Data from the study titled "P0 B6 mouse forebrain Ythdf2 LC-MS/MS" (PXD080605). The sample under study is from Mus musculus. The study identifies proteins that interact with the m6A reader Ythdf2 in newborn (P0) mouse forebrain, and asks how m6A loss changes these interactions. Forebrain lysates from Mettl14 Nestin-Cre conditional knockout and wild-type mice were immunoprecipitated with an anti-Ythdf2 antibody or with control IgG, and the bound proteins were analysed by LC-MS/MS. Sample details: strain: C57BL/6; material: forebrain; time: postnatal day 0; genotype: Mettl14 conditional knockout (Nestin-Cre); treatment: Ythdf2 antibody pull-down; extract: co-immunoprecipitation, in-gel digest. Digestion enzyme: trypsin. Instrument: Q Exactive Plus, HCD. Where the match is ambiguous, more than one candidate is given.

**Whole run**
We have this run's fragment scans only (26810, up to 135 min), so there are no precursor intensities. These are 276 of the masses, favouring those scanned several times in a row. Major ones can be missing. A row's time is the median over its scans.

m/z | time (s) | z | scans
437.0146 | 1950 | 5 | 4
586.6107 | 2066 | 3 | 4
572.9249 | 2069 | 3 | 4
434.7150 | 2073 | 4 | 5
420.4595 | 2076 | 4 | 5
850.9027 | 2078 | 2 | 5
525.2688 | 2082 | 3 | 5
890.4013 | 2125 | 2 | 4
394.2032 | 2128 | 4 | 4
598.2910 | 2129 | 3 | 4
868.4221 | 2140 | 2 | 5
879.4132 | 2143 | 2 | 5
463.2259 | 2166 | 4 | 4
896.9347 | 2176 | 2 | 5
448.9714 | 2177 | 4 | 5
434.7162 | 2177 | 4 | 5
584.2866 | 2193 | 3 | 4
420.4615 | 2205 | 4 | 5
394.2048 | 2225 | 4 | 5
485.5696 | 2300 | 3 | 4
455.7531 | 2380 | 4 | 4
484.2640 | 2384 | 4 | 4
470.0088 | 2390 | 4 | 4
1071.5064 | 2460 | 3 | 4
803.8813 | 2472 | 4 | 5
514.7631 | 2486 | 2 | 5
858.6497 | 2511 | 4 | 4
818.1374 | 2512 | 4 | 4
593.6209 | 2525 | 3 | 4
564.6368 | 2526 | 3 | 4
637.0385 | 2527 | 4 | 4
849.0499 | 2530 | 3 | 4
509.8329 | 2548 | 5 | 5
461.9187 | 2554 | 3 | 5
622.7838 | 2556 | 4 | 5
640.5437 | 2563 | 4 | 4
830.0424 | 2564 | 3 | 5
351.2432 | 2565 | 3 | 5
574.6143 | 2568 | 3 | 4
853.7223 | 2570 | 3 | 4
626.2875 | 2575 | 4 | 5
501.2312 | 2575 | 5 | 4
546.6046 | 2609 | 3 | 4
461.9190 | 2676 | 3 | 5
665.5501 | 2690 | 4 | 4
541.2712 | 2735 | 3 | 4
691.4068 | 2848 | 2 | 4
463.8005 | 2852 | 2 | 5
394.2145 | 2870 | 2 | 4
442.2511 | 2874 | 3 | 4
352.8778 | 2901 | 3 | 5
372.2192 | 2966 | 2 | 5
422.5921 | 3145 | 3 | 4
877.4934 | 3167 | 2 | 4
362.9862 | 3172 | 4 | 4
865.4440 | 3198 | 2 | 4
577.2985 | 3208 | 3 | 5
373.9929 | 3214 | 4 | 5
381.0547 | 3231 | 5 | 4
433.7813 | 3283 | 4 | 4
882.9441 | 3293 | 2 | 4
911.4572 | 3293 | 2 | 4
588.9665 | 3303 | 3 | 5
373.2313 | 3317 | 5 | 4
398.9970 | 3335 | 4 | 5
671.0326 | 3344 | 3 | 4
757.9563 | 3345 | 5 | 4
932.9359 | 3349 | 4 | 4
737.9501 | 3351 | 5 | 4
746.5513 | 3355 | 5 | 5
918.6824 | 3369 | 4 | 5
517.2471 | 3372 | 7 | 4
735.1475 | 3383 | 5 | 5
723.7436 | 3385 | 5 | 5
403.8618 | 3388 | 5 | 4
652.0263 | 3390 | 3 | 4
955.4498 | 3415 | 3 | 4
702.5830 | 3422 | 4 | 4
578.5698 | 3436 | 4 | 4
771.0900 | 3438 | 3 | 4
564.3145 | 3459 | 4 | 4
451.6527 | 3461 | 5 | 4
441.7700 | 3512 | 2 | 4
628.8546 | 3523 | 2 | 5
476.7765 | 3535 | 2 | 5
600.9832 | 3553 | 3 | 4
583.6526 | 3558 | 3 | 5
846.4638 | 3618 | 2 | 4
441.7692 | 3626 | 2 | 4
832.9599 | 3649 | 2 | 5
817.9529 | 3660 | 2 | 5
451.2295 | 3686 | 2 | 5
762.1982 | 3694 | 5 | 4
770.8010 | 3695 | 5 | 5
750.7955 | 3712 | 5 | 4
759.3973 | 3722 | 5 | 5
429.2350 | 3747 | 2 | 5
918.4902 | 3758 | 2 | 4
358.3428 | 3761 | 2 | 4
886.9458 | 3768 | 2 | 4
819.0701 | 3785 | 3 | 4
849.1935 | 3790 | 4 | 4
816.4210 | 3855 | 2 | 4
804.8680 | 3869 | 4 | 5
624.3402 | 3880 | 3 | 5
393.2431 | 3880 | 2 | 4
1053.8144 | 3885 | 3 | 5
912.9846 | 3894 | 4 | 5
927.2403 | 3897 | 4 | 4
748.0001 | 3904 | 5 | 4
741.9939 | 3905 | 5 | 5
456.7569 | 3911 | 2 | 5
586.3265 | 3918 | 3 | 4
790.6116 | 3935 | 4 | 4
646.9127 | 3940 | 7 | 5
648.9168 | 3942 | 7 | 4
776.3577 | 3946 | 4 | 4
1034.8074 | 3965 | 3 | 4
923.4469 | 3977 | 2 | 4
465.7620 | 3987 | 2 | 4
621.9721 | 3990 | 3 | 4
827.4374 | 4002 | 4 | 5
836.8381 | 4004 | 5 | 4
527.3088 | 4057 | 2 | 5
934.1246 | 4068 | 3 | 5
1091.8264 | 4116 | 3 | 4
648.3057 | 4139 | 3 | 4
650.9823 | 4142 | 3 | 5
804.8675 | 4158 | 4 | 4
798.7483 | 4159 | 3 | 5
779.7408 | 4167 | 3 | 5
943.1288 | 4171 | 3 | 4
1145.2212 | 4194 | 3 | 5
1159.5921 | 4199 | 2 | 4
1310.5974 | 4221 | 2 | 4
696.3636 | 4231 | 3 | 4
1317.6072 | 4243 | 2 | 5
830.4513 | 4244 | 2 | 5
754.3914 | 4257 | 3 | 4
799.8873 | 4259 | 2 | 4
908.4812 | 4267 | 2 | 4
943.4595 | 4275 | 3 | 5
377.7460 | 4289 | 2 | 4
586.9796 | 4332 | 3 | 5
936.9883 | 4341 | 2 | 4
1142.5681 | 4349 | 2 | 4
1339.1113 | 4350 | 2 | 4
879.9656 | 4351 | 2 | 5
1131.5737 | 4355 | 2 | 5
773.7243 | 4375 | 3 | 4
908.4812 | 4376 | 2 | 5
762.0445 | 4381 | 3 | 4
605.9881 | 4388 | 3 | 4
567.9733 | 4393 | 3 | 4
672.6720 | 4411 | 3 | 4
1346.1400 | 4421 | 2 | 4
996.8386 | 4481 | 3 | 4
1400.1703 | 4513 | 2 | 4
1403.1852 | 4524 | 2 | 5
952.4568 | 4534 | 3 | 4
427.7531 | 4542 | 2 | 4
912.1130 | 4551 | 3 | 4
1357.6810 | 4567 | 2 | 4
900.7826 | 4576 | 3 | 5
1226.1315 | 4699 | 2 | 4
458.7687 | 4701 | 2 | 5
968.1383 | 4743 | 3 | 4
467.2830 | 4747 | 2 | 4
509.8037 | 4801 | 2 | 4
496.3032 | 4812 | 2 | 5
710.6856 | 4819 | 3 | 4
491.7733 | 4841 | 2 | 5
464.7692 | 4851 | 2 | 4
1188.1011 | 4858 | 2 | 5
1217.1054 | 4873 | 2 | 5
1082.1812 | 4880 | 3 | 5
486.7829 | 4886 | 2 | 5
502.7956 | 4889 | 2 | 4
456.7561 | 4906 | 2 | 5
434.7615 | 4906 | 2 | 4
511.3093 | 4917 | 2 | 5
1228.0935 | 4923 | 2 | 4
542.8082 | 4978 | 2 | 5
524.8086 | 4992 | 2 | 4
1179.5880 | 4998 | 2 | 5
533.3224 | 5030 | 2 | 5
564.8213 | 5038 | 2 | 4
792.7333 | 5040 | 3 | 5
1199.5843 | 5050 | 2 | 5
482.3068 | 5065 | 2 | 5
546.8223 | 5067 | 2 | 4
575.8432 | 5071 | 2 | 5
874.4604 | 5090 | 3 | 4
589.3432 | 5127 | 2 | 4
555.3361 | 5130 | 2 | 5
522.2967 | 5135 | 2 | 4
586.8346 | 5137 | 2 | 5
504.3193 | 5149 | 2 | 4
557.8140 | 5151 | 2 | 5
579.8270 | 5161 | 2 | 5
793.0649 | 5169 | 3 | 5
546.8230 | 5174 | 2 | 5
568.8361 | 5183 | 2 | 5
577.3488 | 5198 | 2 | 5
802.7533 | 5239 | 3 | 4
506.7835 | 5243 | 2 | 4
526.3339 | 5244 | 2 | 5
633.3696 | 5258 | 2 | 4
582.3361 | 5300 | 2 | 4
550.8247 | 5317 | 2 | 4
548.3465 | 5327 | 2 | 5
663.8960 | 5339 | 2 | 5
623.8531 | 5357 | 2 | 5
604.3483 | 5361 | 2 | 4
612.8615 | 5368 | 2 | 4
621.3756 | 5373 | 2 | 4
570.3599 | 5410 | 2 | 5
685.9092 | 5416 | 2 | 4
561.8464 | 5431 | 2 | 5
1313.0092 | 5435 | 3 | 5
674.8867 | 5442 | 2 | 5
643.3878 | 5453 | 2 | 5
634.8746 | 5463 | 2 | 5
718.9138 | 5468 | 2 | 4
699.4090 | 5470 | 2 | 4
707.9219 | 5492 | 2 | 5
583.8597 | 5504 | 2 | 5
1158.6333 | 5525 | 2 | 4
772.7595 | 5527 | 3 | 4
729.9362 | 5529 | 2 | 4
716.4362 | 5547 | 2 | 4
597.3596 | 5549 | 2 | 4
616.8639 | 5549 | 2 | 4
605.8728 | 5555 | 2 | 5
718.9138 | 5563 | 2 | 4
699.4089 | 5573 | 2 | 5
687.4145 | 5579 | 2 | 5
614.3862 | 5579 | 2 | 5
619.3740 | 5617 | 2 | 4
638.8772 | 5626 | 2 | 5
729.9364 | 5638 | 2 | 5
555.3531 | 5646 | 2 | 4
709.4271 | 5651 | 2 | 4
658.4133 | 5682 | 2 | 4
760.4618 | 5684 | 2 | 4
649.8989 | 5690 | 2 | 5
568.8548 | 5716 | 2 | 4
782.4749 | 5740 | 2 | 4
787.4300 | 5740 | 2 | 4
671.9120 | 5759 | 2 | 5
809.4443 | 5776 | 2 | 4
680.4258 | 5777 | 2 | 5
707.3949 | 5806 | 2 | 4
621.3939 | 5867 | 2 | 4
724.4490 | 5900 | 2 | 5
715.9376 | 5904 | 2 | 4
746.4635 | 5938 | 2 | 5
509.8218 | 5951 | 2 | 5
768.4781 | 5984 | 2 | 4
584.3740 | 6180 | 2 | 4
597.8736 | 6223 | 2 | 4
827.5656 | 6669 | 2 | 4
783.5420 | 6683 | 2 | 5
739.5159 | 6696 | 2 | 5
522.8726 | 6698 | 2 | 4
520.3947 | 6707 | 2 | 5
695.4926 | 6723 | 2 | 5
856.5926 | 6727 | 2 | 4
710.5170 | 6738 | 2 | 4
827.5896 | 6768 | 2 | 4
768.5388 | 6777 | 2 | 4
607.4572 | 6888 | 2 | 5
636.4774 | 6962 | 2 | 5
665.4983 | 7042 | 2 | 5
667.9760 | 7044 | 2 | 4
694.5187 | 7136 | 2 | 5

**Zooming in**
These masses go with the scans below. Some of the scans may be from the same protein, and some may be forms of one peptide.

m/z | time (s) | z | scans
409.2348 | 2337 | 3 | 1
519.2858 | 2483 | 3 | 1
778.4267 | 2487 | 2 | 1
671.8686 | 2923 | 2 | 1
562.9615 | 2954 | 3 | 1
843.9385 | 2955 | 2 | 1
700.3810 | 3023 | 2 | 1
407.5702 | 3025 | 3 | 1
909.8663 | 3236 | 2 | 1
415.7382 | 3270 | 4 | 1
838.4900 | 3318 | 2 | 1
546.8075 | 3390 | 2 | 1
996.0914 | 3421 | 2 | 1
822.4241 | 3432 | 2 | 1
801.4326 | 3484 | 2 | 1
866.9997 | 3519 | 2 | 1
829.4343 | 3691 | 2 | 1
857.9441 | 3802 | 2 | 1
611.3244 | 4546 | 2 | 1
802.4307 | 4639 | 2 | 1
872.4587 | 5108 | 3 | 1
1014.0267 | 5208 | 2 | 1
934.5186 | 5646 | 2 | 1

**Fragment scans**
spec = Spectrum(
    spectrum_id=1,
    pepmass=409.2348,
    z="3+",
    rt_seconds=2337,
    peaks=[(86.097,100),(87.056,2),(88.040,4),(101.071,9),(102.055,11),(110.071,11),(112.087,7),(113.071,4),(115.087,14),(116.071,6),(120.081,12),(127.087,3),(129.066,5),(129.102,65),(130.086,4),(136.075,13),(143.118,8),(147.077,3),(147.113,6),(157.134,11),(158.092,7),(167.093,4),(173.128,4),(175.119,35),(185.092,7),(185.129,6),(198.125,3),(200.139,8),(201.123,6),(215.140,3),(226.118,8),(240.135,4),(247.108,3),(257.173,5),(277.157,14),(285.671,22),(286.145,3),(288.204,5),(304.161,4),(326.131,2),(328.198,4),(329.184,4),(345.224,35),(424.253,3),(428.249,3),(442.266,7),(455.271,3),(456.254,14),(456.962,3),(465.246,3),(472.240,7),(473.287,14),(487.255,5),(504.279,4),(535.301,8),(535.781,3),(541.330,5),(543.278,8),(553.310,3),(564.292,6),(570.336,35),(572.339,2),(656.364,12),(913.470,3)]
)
Best match: LAKEVDPQGLR - 99%
Source protein: Dynamin-2 (Dnm2, P39054) (or a close relative)
Matched peaks:
  86.097 Imm-L/I
  175.119 y1
  345.224 y3
  570.336 y5
  285.671 y5^2
  473.287 y4
  456.254 y4-17
  277.157 y5-17^2
  656.364 b6
  102.055 Imm-E
  157.134 a2
  101.071 Imm-Q
  200.139 int AK
  226.118 int PQ
  472.240 int KEVD
  158.092 y1-17
  112.087 Imm-R-17
  442.266 b4
  185.129 b2
  541.330 b5
  288.204 y2
  329.184 int AKE
  328.198 y3-17
  88.040 Imm-D
  553.310 y5-17
  428.249 int AKEV
  913.470 y8
  455.271 y4-18
  424.253 b4-18
  198.125 int PQ-28

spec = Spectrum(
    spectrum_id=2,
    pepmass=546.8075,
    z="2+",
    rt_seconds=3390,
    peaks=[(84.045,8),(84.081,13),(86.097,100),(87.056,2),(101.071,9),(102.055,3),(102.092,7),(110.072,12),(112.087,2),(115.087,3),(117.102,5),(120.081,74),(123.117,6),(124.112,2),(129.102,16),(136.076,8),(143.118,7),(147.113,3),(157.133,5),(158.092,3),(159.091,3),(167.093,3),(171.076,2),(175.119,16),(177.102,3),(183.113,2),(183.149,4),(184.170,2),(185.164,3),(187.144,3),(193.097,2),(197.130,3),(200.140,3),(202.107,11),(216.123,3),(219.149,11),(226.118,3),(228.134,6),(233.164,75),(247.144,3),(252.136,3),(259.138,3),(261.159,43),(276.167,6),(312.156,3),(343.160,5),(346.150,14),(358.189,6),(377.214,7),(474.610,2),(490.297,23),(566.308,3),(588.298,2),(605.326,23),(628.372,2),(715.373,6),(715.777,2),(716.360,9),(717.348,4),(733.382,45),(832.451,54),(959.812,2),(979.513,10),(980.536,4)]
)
Best match: LFVQDLTTR - 99%
Source protein: Kinesin heavy chain isoform 5C (Kif5c, P28738)
Matched peaks:
  86.097 Imm-L/I
  233.164 a2
  120.081 Imm-F
  832.451 y7
  733.382 y6
  261.159 b2
  605.326 y5
  490.297 y4
  175.119 y1
  219.149 int FV-28
  979.513 y8
  716.360 y6-17
  101.071 Imm-Q
  84.045 Imm-Q-17
  377.214 y3
  715.373 y6-18
  276.167 y2
  358.189 y6-18^2
  228.134 int VQ
  343.160 int VQD
  158.092 y1-17
  247.144 int FV
  259.138 y2-17
  200.140 int VQ-28
  588.298 y5-17
  112.087 Imm-R-17

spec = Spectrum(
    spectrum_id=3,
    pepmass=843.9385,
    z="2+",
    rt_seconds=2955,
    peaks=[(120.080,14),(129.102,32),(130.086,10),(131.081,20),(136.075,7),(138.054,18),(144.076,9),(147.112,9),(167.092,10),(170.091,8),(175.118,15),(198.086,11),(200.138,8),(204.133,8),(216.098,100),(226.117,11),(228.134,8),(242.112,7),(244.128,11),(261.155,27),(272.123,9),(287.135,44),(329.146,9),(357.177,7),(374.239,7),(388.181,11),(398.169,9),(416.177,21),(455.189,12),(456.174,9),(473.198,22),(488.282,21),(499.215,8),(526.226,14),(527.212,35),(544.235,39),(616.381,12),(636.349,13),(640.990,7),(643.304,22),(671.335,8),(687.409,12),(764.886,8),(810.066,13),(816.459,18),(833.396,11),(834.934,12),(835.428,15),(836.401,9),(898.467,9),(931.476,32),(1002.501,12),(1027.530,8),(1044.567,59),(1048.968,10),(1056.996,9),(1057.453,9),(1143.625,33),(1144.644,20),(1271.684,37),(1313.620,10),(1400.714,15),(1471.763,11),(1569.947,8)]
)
Best match: (+57.02)-TGAEGAVLDEAKNINK - 60%
Source protein: Kinesin heavy chain isoform 5C (Kif5c, P28738) (or a close relative), if the peptide is right
Matched peaks:
  216.098 b2
  1044.567 y9
  287.135 b3
  544.235 b6
  1271.684 y12
  1143.625 y10
  931.476 y8
  129.102 y1-18
  261.155 y2
  643.304 b7
  473.198 b5
  416.177 b4
  488.282 y4
  131.081 a1
  816.459 y7
  835.428 parent-17^2
  526.226 b6-18
  636.349 y12^2
  455.189 b5-18
  616.381 y5
  687.409 y6
  834.934 parent-18^2
  198.086 b2-18
  244.128 y2-17
  388.181 a4
  1471.763 y14
  130.086 y1-17
  1313.620 b13
  147.112 y1
  329.146 int AEGA
  398.169 b4-18
  200.138 int AK
  228.134 int NI
  1027.530 y9-17
  357.177 int EGAV
  374.239 y3

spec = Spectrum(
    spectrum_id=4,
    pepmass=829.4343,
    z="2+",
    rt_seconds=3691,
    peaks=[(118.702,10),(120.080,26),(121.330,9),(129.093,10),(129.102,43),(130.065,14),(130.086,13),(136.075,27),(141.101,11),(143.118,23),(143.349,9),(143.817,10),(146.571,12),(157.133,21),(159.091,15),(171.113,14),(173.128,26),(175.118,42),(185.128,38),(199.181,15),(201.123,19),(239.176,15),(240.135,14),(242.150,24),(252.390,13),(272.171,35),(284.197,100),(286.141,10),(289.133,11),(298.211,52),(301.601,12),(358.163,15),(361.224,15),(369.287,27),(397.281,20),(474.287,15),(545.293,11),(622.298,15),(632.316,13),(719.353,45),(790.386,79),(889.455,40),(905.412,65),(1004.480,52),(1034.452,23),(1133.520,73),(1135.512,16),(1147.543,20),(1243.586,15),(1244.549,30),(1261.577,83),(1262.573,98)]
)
Best match: LGLIQEDVASSC(+57.02)IPR - 99%
Source protein: Serine/arginine repetitive matrix protein 2 (Srrm2, Q8BTI8)
Matched peaks:
  284.197 b3
  1262.573 y11+i
  1261.577 y11
  790.386 y7
  1133.520 y10
  1004.480 y9
  719.353 y6
  175.118 y1
  889.455 y8
  272.171 y2
  1244.549 y11-17
  369.287 a4
  242.150 int IQ
  143.118 a2
  397.281 b4
  1243.586 y11-18
  622.298 y11-18^2
  171.113 b2
  632.316 y5
  545.293 y4
  286.141 int DVA

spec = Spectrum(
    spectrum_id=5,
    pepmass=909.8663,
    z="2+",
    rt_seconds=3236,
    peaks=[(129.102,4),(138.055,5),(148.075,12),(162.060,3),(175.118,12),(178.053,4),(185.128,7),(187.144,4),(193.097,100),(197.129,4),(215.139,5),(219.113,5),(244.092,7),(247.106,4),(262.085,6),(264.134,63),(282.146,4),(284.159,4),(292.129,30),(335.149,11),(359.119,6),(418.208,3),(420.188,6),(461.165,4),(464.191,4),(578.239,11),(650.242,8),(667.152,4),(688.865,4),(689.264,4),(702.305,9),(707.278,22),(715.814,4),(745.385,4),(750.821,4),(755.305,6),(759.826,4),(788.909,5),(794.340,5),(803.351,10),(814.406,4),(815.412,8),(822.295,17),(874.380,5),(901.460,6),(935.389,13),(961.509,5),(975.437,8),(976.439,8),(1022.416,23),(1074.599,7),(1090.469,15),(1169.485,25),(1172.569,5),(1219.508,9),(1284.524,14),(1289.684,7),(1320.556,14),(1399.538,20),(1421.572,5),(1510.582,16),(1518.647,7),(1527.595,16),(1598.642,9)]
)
Best match: (+57.02)-YAQDDFSLDENEC(+57.02)R - 85%
Source protein: Neuronal migration protein doublecortin (Dcx, O88809)
Matched peaks:
  193.097 a1
  264.134 a2
  292.129 b2
  1169.485 y9
  1022.416 y8
  707.278 y5
  1399.538 y11
  822.295 y6
  1527.595 y12
  1510.582 y12-17
  1284.524 y10
  935.389 y7
  175.118 y1
  578.239 y4
  335.149 y2
  1598.642 y13
  650.242 b5
  244.092 int QD
  755.305 y12-18^2
  359.119 int QDD
  420.188 b3
  689.264 y5-18
  464.191 y3

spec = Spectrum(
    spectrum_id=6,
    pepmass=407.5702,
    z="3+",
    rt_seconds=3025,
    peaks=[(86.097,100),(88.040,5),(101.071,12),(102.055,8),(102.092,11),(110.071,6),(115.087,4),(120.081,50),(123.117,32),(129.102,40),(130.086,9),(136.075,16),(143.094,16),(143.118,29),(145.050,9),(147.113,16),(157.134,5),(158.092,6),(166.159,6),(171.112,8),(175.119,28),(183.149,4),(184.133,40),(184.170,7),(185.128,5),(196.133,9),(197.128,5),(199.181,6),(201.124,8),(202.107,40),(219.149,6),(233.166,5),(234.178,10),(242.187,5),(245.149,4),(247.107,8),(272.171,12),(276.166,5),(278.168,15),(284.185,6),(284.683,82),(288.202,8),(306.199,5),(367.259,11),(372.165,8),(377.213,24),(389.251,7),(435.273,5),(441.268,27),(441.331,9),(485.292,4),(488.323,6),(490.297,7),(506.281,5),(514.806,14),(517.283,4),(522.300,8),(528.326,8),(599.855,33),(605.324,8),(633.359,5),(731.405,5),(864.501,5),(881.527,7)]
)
Relative to scan 2, this peptide measures about 128.09 Da heavier. Recurring here: scan 2's y1, y2, y3, y4 and y5. Moved by the same mass: scan 2's b2 to 389.251 (b3 here).
Best match: KLFVQDLTTR - 99%
Source protein: Kinesin heavy chain isoform 5C (Kif5c, P28738)
Matched peaks:
  86.097 Imm-L/I
  120.081 Imm-F
  175.119 y1
  377.213 y3
  101.071 Imm-Q
  605.324 y5
  490.297 y4
  389.251 b3
  158.092 y1-17
  488.323 b4
  276.166 y2
  88.040 Imm-D
  731.405 b6
  242.187 b2

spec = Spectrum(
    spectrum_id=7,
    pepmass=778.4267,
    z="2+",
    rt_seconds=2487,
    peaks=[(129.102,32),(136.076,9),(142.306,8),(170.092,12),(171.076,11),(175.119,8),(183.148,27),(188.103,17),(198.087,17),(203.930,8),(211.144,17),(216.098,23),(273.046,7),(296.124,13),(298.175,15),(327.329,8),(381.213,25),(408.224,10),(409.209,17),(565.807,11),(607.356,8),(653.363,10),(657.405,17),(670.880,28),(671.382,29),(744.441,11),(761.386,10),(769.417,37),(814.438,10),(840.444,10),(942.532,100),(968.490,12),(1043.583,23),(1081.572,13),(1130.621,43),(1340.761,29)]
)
Best match: QSPISTPTSPGSLRK - 90%
Source protein: Neuronal migration protein doublecortin (Dcx, O88809)
Matched peaks:
  942.532 y9
  1130.621 y11
  769.417 parent-18^2
  129.102 y1-18
  1340.761 y13
  671.382 y13^2+i
  670.880 y13^2
  183.148 int PI-28
  216.098 b2
  1043.583 y10
  188.103 a2
  211.144 int PI
  198.087 b2-18
  409.209 b4-17
  657.405 y6
  298.175 int SPI
  296.124 b3-17
  744.441 y7
  565.807 y11^2
  408.224 b4-18

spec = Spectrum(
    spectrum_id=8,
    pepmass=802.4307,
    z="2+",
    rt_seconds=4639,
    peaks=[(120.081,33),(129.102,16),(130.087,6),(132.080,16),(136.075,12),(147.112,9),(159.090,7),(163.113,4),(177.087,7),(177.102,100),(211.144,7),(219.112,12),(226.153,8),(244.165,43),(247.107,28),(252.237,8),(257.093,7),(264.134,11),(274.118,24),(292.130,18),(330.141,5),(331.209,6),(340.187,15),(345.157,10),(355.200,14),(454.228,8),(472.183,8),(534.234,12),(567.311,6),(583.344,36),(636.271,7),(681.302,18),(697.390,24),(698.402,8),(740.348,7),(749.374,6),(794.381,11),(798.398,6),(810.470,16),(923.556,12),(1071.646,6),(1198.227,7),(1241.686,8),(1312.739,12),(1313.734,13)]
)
Best match: (+57.02)-FSAGNFLINPLEPK - 70%
Source protein: SRSF protein kinase 1 (Srpk1, O70551), if the peptide is right
Matched peaks:
  177.102 a1
  244.165 y2
  583.344 y5
  120.081 Imm-F
  274.118 b2-18
  697.390 y6
  681.302 b6
  292.130 b2
  129.102 y1-18
  810.470 y7
  340.187 int PLE
  355.200 y3-18
  1313.734 y12+i
  923.556 y8
  534.234 b5
  1312.739 y12
  794.381 b7
  264.134 a2
  345.157 b3-18
  147.112 y1
  1241.686 y11
  454.228 int NPLE
  226.153 y2-18
  211.144 int PL
  130.087 y1-17
  330.141 int SAGN

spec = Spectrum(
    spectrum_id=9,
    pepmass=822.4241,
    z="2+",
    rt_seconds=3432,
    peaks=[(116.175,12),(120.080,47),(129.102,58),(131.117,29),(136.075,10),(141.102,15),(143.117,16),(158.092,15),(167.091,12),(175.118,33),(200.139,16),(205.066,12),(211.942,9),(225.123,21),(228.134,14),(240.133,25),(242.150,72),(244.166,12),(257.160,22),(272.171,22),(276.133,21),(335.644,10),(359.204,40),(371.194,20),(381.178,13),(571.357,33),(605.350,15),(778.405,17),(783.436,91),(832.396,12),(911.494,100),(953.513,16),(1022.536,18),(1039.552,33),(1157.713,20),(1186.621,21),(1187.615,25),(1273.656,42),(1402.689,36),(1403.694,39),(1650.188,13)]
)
Best match: LQESFQGAPDVISPR - 99%
Source protein: Tripartite motif-containing protein 46 (Trim46, Q7TNM2)
Matched peaks:
  911.494 y9
  783.436 y7
  242.150 b2
  120.080 Imm-F
  1273.656 y12
  359.204 y3
  1403.694 y13+i
  1402.689 y13
  1039.552 y10
  571.357 y5
  175.118 y1
  1187.615 y11+i
  272.171 y2
  1186.621 y11
  276.133 int FQ
  225.123 b2-17
  371.194 b3
  1022.536 y10-17
  158.092 y1-17

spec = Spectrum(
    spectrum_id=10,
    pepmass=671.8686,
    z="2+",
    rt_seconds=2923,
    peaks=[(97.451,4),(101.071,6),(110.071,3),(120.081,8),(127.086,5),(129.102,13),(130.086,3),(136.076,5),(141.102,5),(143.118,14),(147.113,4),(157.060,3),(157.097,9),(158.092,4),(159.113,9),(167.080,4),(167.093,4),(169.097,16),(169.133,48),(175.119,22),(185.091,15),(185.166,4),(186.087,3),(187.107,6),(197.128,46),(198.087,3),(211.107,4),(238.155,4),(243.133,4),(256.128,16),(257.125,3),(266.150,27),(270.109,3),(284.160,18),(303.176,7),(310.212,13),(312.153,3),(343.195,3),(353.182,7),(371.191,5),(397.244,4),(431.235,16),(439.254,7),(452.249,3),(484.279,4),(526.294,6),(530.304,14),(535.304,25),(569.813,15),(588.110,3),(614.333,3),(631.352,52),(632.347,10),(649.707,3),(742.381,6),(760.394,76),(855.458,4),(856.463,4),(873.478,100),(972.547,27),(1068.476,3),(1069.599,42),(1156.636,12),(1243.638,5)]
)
Best match: VSSPVLETVQQR - 99%
Source protein: Serine/arginine repetitive matrix protein 2 (Srrm2, Q8BTI8)
Matched peaks:
  873.478 y7
  760.394 y6
  631.352 y5
  169.133 int PV-28
  197.128 int PV
  1069.599 y9
  972.547 y8
  266.150 int SPV-18
  535.304 y9^2
  175.119 y1
  284.160 int SPV
  169.097 b2-18
  256.128 b3-18
  431.235 y3
  185.091 int SP
  569.813 y10-18^2
  530.304 y4
  310.212 int PVL
  1156.636 y10
  159.113 a2
  157.097 int SP-28
  303.176 y2
  353.182 b4-18
  439.254 int PVLE
  526.294 y9-18^2
  187.107 b2
  101.071 Imm-Q
  742.381 y6-18
  371.191 b4
  158.092 y1-17
  397.244 int SPVL
  243.133 int LE
  167.080 int SP-18
  343.195 a4
  452.249 b5-18
  257.125 int QQ

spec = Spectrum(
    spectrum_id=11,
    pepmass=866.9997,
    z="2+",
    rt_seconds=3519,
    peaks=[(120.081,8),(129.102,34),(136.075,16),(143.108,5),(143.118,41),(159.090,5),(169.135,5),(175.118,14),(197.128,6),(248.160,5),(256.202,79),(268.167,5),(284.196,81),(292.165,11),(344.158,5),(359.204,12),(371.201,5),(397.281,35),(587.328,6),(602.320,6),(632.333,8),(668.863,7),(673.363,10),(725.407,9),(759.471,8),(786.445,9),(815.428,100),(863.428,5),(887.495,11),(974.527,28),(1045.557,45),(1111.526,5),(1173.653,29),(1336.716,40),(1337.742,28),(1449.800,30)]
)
Best match: (+57.02)-LLIYKASTLASGVPSR - 70%
Matched peaks:
  284.196 b2
  256.202 a2
  1045.557 y11
  143.118 a1
  1336.716 y13
  397.281 b3
  1449.800 y14
  1173.653 y12
  974.527 y10
  136.075 Imm-Y
  175.118 y1
  359.204 y3
  887.495 y9
  292.165 int YK
  673.363 y7
  725.407 y14^2
  786.445 y8
  759.471 b6
  668.863 y13^2
  587.328 y12^2
  602.320 y6
  197.128 int VP
  169.135 int VP-28

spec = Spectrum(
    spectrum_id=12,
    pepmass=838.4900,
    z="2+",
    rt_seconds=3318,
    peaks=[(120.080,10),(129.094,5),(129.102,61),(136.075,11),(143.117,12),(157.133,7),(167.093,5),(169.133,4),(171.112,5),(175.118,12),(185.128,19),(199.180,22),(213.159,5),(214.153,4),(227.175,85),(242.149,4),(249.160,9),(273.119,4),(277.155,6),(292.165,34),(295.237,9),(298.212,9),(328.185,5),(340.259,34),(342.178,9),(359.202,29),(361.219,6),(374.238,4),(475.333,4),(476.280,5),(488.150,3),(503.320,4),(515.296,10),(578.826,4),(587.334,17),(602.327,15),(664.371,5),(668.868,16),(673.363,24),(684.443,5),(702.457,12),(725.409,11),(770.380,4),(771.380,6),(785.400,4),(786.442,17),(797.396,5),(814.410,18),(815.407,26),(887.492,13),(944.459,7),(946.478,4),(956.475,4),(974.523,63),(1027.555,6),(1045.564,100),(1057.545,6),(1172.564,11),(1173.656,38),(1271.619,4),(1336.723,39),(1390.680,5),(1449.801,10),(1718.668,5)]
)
Best match: LLIYKASTLASGVPSR - 99%
Matched peaks:
  1045.564 y11
  227.175 b2
  974.523 y10
  1336.723 y13
  1173.656 y12
  340.259 b3
  292.165 int YK
  359.202 y3
  673.363 y7
  199.180 a2
  185.128 int LA
  786.442 y8
  587.334 y12^2
  668.868 y13^2
  602.327 y6
  887.492 y9
  702.457 b6
  175.118 y1
  136.075 Imm-Y
  725.409 y14^2
  1449.801 y14
  515.296 y5
  342.178 y3-17
  249.160 int IY-28
  157.133 int LA-28
  1027.555 y11-18
  277.155 int IY
  684.443 b6-18
  503.320 b4
  578.826 y12-17^2

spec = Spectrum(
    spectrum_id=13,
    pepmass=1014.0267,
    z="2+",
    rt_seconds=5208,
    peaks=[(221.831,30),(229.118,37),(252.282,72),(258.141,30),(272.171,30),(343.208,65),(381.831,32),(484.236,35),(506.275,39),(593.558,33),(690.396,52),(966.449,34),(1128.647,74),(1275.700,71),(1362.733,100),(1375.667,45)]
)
Best match: LDVSSYSFDPLLALYAPR - 90%
Source protein: U7 snRNA-associated Sm-like protein LSm11 (Lsm11, Q8BUV6)
Matched peaks:
  1362.733 y12
  1128.647 y10
  1275.700 y11
  343.208 y3
  690.396 y6
  506.275 y4
  229.118 b2
  484.236 b5-18
  272.171 y2

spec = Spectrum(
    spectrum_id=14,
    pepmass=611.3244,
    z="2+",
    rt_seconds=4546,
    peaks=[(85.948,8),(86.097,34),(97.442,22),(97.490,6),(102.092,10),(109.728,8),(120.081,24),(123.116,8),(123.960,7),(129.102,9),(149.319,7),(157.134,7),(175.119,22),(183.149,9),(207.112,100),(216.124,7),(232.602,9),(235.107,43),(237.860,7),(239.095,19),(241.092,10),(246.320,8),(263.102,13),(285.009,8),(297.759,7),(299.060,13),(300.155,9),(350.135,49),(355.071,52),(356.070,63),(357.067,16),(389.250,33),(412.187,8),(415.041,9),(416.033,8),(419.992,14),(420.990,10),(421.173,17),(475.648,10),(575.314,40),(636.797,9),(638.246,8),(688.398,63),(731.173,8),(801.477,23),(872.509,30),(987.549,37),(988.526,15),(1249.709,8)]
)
Best match: SFDALLADLTR - 99%
Source protein: Neuronal migration protein doublecortin (Dcx, O88809)
Matched peaks:
  207.112 a2
  688.398 y6
  350.135 b3
  235.107 b2
  575.314 y5
  987.549 y9
  86.097 Imm-L/I
  389.250 y3
  872.509 y8
  120.081 Imm-F
  801.477 y7
  175.119 y1
  421.173 b4
  263.102 int FD
  300.155 int DAL

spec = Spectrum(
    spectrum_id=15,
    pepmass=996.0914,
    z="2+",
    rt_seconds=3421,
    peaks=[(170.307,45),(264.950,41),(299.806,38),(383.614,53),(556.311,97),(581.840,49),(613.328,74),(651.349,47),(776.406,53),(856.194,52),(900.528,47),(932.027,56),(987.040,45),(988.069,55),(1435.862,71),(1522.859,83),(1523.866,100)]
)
Best match: AIGVKPPRGILLYGPPGTGK - 60%
Source protein: Transitional endoplasmic reticulum ATPase (Vcp, Q01853), if the peptide is right
Matched peaks:
  1523.866 y15+i
  556.311 y6
  1522.859 y15
  613.328 y7
  1435.862 b14
  776.406 y8

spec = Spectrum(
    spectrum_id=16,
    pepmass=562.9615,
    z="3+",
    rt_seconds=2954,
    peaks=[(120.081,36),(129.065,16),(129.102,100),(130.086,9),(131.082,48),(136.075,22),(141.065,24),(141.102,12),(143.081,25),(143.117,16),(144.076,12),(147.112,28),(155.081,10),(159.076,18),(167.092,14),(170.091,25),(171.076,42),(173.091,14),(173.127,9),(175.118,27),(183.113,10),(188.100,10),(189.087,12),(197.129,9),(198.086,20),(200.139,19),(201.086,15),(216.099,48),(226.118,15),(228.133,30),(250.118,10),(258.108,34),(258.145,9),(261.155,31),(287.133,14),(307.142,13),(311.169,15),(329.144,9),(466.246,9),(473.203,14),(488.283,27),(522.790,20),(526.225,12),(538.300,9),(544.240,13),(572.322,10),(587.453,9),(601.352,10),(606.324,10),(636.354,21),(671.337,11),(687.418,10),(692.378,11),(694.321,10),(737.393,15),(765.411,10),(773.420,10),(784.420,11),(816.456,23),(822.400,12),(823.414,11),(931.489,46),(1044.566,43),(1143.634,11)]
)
Best match: (+57.02)-TGAEGAVLDEAKNINK - 90%
Source protein: Kinesin heavy chain isoform 5C (Kif5c, P28738) (or a close relative)
Matched peaks:
  129.102 y1-18
  131.082 y2^2
  216.099 b2
  931.489 y8
  1044.566 y9
  258.108 int GAE
  261.155 y2
  228.133 int GAV
  147.112 y1
  488.283 y4
  816.456 y7
  636.354 y12^2
  522.790 y9^2
  198.086 b2-18
  159.076 b1
  473.203 b5
  287.133 b3
  544.240 b6
  526.225 b6-18
  1143.634 y10
  188.100 a2
  687.418 y6
  572.322 y10^2
  130.086 y1-17
  466.246 y8^2
  329.144 int AEGA

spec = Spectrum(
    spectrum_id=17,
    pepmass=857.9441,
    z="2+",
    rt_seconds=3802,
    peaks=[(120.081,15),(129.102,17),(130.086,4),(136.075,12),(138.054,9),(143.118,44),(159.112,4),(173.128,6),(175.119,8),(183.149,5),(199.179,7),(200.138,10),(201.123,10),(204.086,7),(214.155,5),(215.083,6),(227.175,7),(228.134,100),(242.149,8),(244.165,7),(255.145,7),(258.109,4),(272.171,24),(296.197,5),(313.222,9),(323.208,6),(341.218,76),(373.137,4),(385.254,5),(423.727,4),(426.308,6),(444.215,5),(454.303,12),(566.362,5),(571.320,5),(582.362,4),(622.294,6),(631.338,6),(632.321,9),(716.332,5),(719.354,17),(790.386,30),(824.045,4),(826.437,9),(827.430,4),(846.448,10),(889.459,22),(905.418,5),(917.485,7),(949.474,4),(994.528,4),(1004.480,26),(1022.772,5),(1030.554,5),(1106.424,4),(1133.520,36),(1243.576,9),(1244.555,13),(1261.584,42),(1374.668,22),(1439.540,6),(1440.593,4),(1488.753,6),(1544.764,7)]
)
Compared with scan 4, the neutral mass is about 57.02 Da heavier. Shared peaks include scan 4's y2, y5, y6, y7, y8, y9, y10 and y11. Shifted by that mass: scan 4's b2 to 228.134, b3 to 341.218, b4 to 454.303.
Best match: (+57.02)-LGLIQEDVASSC(+57.02)IPR - 85%
Source protein: Serine/arginine repetitive matrix protein 2 (Srrm2, Q8BTI8)
Matched peaks:
  228.134 b2
  341.218 b3
  143.118 a1
  1261.584 y11
  1133.520 y10
  790.386 y7
  1004.480 y9
  272.171 y2
  1374.668 y12
  889.459 y8
  719.354 y6
  1244.555 y11-17
  454.303 b4
  200.138 a2
  313.222 a3
  632.321 y5
  1243.576 y11-18
  826.437 b7
  175.119 y1
  242.149 int IQ
  255.145 y2-17
  199.179 int LI-28
  1544.764 y14
  227.175 int LI
  426.308 a4
  622.294 y11-18^2
  323.208 b3-18
  385.254 y3
  214.155 int IQ-28
  582.362 b5
  373.137 int QED
  258.109 int QE

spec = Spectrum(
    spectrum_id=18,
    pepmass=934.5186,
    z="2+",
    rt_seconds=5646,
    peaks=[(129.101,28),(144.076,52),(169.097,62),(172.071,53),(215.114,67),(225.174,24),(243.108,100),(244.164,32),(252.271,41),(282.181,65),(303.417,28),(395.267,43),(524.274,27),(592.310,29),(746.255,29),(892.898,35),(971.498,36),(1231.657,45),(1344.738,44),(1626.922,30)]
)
Best match: (+57.02)-NAPAIIFIDELDAIAPK - 35%
Source protein: Transitional endoplasmic reticulum ATPase (Vcp, Q01853), if the peptide is right
Matched peaks:
  243.108 b2
  215.114 a2
  282.181 int PAI
  169.097 int AP
  172.071 b1
  144.076 a1
  1231.657 y11
  1344.738 y12
  395.267 int PAII
  971.498 y9
  244.164 y2
  129.101 y1-18
  524.274 b5

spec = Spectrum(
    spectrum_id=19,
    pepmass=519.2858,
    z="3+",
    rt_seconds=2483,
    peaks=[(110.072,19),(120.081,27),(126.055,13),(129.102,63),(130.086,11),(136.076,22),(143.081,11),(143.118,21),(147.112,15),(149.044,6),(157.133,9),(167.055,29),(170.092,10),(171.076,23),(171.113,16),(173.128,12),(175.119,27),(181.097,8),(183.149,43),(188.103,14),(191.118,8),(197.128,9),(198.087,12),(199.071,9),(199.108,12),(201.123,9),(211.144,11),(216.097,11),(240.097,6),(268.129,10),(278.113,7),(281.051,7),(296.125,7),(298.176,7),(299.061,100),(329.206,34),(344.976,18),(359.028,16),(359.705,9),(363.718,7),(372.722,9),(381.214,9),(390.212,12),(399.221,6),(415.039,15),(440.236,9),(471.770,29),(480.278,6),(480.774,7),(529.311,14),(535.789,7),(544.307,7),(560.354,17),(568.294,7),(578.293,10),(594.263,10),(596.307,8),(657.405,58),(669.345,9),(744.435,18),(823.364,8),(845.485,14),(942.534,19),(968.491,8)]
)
Same neutral mass as scan 7, in a different charge state and at about the same time. Recurring here: scan 7's b2, y6, y7 and y9.
Best match: QSPISTPTSPGSLRK - 99%
Source protein: Neuronal migration protein doublecortin (Dcx, O88809)
Matched peaks:
  129.102 y1-18
  657.405 y6
  329.206 y6^2
  471.770 y9^2
  942.534 y9
  744.435 y7
  560.354 y5
  147.112 y1
  188.103 a2
  845.485 y8
  198.087 b2-18
  130.086 y1-17
  216.097 b2
  372.722 y7^2
  199.071 b2-17
  596.307 b6-18
  296.125 b3-17
  298.176 int SPI
  363.718 y7-18^2
  399.221 int PIST

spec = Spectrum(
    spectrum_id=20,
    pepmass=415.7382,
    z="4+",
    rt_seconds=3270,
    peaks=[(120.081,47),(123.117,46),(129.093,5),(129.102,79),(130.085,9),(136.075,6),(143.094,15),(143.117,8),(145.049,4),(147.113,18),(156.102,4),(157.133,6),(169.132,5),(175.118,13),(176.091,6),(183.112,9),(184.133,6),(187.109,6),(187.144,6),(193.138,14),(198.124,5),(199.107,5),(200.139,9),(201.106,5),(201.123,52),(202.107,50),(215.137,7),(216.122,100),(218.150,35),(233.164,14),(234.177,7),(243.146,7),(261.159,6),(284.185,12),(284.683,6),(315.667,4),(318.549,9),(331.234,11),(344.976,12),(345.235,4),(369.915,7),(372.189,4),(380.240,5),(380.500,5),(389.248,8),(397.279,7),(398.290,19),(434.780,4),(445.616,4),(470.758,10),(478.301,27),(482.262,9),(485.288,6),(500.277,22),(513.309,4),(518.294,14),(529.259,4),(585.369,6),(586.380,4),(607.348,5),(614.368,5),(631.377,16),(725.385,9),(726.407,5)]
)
Best match: KSPVAKDVDLEFLAK - 99%
Source protein: Transitional endoplasmic reticulum ATPase (Vcp, Q01853)
Matched peaks:
  129.102 y1-18
  201.123 y2-17
  120.081 Imm-F
  218.150 y2
  478.301 y4
  147.113 y1
  518.294 b10-18^2
  331.234 y3
  470.758 b9^2
  200.139 y2-18
  130.085 y1-17
  199.107 b2-17
  607.348 y5
  198.124 b2-18
  726.407 b7

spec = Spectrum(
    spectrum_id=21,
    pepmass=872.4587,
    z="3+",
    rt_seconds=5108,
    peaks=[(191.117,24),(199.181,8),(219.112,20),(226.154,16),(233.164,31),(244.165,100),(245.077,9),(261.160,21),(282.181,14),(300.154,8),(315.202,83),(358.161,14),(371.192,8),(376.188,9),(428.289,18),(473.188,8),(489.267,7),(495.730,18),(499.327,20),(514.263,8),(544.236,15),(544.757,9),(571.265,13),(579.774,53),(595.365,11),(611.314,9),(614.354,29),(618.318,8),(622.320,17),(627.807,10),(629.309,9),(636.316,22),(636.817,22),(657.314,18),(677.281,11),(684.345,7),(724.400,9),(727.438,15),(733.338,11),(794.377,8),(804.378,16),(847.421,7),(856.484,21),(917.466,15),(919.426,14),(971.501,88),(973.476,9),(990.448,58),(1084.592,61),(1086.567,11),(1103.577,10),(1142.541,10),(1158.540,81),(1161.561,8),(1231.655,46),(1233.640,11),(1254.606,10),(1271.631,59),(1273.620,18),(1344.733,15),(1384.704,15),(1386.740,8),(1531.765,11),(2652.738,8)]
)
Best match: AFEEAEKNAPAIIFIDELDAIAPK - 99%
Source protein: Transitional endoplasmic reticulum ATPase (Vcp, Q01853)
Matched peaks:
  244.165 y2
  971.501 y9
  315.202 y3
  1158.540 b11
  1084.592 y10
  1271.631 b12
  990.448 b9
  579.774 b11^2
  1231.655 y11
  233.164 int IF-28
  614.354 y6
  191.117 a2
  636.817 b12^2+i
  636.316 b12^2
  856.484 y8
  261.160 int IF
  499.327 y5
  219.112 b2
  495.730 b9^2
  428.289 y4
  226.154 y2-18
  1344.733 y12
  1384.704 b13
  727.438 y7
  358.161 int IDE
  919.426 b8
  282.181 int PAI
  571.265 b11-17^2
  677.281 b6
  1531.765 b14
  1254.606 b12-17
  627.807 b12-17^2
  376.188 int FID
  245.077 int DE
  473.188 int DELD
  300.154 int LDA
  371.192 int DAIA
  684.345 b13-17^2
  489.267 int IFID

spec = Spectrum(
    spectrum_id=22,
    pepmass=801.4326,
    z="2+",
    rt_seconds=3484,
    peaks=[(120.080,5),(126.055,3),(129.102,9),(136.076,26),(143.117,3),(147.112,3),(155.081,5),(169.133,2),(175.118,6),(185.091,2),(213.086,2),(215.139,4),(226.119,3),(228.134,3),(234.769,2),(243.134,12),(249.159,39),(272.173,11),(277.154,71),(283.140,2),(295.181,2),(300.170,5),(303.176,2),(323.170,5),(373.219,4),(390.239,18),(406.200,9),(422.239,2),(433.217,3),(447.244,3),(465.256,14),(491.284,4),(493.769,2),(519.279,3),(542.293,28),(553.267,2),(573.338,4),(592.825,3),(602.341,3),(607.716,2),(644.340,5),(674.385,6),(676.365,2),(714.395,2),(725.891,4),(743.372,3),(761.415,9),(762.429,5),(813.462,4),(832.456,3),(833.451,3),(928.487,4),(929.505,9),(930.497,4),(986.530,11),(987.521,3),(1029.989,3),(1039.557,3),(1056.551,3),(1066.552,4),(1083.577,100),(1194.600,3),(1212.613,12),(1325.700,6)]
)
Best match: IYLEPGPASTSLTPR - 99%
Source protein: B-cell lymphoma/leukemia 11B (Bcl11b, Q99PV8)
Matched peaks:
  1083.577 y11
  277.154 b2
  249.159 a2
  542.293 y11^2
  136.076 Imm-Y
  390.239 b3
  465.256 y9^2
  1212.613 y12
  243.134 int LE
  272.173 y2
  986.530 y10
  406.200 int YLE
  761.415 y7
  929.505 y9
  175.118 y1
  674.385 y6
  1325.700 y13
  155.081 int PG
  323.170 int PGPA
  573.338 y5
  373.219 y3
  215.139 int LT
  1066.552 y11-17
  491.284 a4
  928.487 b9
  226.119 int GPA
  1194.600 y12-18
  519.279 b4
  832.456 y8
  493.769 y10^2

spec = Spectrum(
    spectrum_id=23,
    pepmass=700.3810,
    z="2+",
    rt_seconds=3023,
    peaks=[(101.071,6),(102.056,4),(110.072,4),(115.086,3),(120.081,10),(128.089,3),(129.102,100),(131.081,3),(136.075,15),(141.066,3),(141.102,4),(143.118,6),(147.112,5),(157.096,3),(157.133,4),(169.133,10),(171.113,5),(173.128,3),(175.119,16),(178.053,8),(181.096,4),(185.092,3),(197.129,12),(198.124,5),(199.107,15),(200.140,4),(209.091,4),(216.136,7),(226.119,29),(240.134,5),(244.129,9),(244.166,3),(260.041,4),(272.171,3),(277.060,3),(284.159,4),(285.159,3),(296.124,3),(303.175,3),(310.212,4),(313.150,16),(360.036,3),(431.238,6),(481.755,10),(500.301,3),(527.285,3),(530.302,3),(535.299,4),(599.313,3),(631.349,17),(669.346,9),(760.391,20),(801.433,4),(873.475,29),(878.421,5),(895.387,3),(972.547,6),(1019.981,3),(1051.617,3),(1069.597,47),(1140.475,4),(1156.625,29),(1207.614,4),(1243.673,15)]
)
Compared with scan 10, this peptide measures about 57.02 Da heavier. Shared peaks include that scan's y4, y5, y6, y7, y8, y9, y9^2 and y10. Moved by the same mass: scan 10's b2 to 244.129.
Best match: (+57.02)-VSSPVLETVQQR - 85%
Source protein: Serine/arginine repetitive matrix protein 2 (Srrm2, Q8BTI8)
Matched peaks:
  129.102 a1
  1069.597 y9
  226.119 b2-18
  873.475 y7
  1156.625 y10
  760.391 y6
  631.349 y5
  175.119 y1
  313.150 b3-18
  1243.673 y11
  197.129 int PV
  169.133 int PV-28
  244.129 b2
  216.136 a2
  101.071 Imm-Q
  431.238 y3
  972.547 y8
  284.159 int SPV
  102.056 Imm-E
  535.299 y9^2
  310.212 int PVL
  1207.614 b11-18
  157.096 b1
  530.302 y4
  527.285 b5
  185.092 int SP
  303.175 y2

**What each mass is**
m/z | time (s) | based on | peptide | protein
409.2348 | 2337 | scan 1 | LAKEVDPQGLR | Dnm2 (or a close relative)
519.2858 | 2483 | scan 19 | QSPISTPTSPGSLRK | Dcx
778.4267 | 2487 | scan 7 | QSPISTPTSPGSLRK | Dcx
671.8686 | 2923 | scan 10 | VSSPVLETVQQR | Srrm2
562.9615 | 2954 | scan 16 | (+57.02)-TGAEGAVLDEAKNINK | Kif5c (or a close relative)
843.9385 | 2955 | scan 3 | (+57.02)-TGAEGAVLDEAKNINK (uncertain) | Kif5c (or a close relative), if the peptide is right
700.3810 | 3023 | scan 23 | (+57.02)-VSSPVLETVQQR | Srrm2
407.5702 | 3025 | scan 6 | KLFVQDLTTR | Kif5c
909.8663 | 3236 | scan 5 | (+57.02)-YAQDDFSLDENEC(+57.02)R | Dcx
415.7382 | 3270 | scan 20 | KSPVAKDVDLEFLAK | Vcp
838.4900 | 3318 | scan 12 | LLIYKASTLASGVPSR | -
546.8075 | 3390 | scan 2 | LFVQDLTTR | Kif5c
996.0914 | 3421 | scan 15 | AIGVKPPRGILLYGPPGTGK (uncertain) | Vcp, if the peptide is right
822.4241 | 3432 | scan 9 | LQESFQGAPDVISPR | Trim46
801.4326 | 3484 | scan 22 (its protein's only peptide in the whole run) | IYLEPGPASTSLTPR | Bcl11b (rests on one peptide)
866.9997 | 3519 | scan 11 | (+57.02)-LLIYKASTLASGVPSR (uncertain) | -
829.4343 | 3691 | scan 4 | LGLIQEDVASSC(+57.02)IPR | Srrm2
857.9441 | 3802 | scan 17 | (+57.02)-LGLIQEDVASSC(+57.02)IPR | Srrm2
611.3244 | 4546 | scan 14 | SFDALLADLTR | Dcx
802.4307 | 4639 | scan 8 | (+57.02)-FSAGNFLINPLEPK (uncertain) | Srpk1, if the peptide is right
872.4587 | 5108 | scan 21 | AFEEAEKNAPAIIFIDELDAIAPK | Vcp
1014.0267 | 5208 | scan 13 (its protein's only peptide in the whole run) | LDVSSYSFDPLLALYAPR | Lsm11 (rests on one peptide)
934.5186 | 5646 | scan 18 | (+57.02)-NAPAIIFIDELDAIAPK (only a guess) | Vcp, if the peptide is right

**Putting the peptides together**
- Scans 2, 6 and 16: 3 peptides of Kinesin heavy chain isoform 5C (Kif5c, P28738). These scans cover residues 242-257 and 802-811 of its 956 residues. 1 of the peptides could also come from a close relative. Scan 3 may belong here too.
- Scans 4, 10, 17 and 23: 2 peptides of Serine/arginine repetitive matrix protein 2 (Srrm2, Q8BTI8). These scans cover residues 1133-1147 and 1358-1369 of its 2703 residues.
- Scans 5, 7, 14 and 19: 3 peptides of Neuronal migration protein doublecortin (Dcx, O88809). These scans cover residues 79-89, 259-272 and 331-345 of its 366 residues.
- Scans 20 and 21: 2 peptides of Transitional endoplasmic reticulum ATPase (Vcp, Q01853). These scans cover residues 289-312 and 663-677 of its 806 residues. Scans 15 and 18 may belong here too.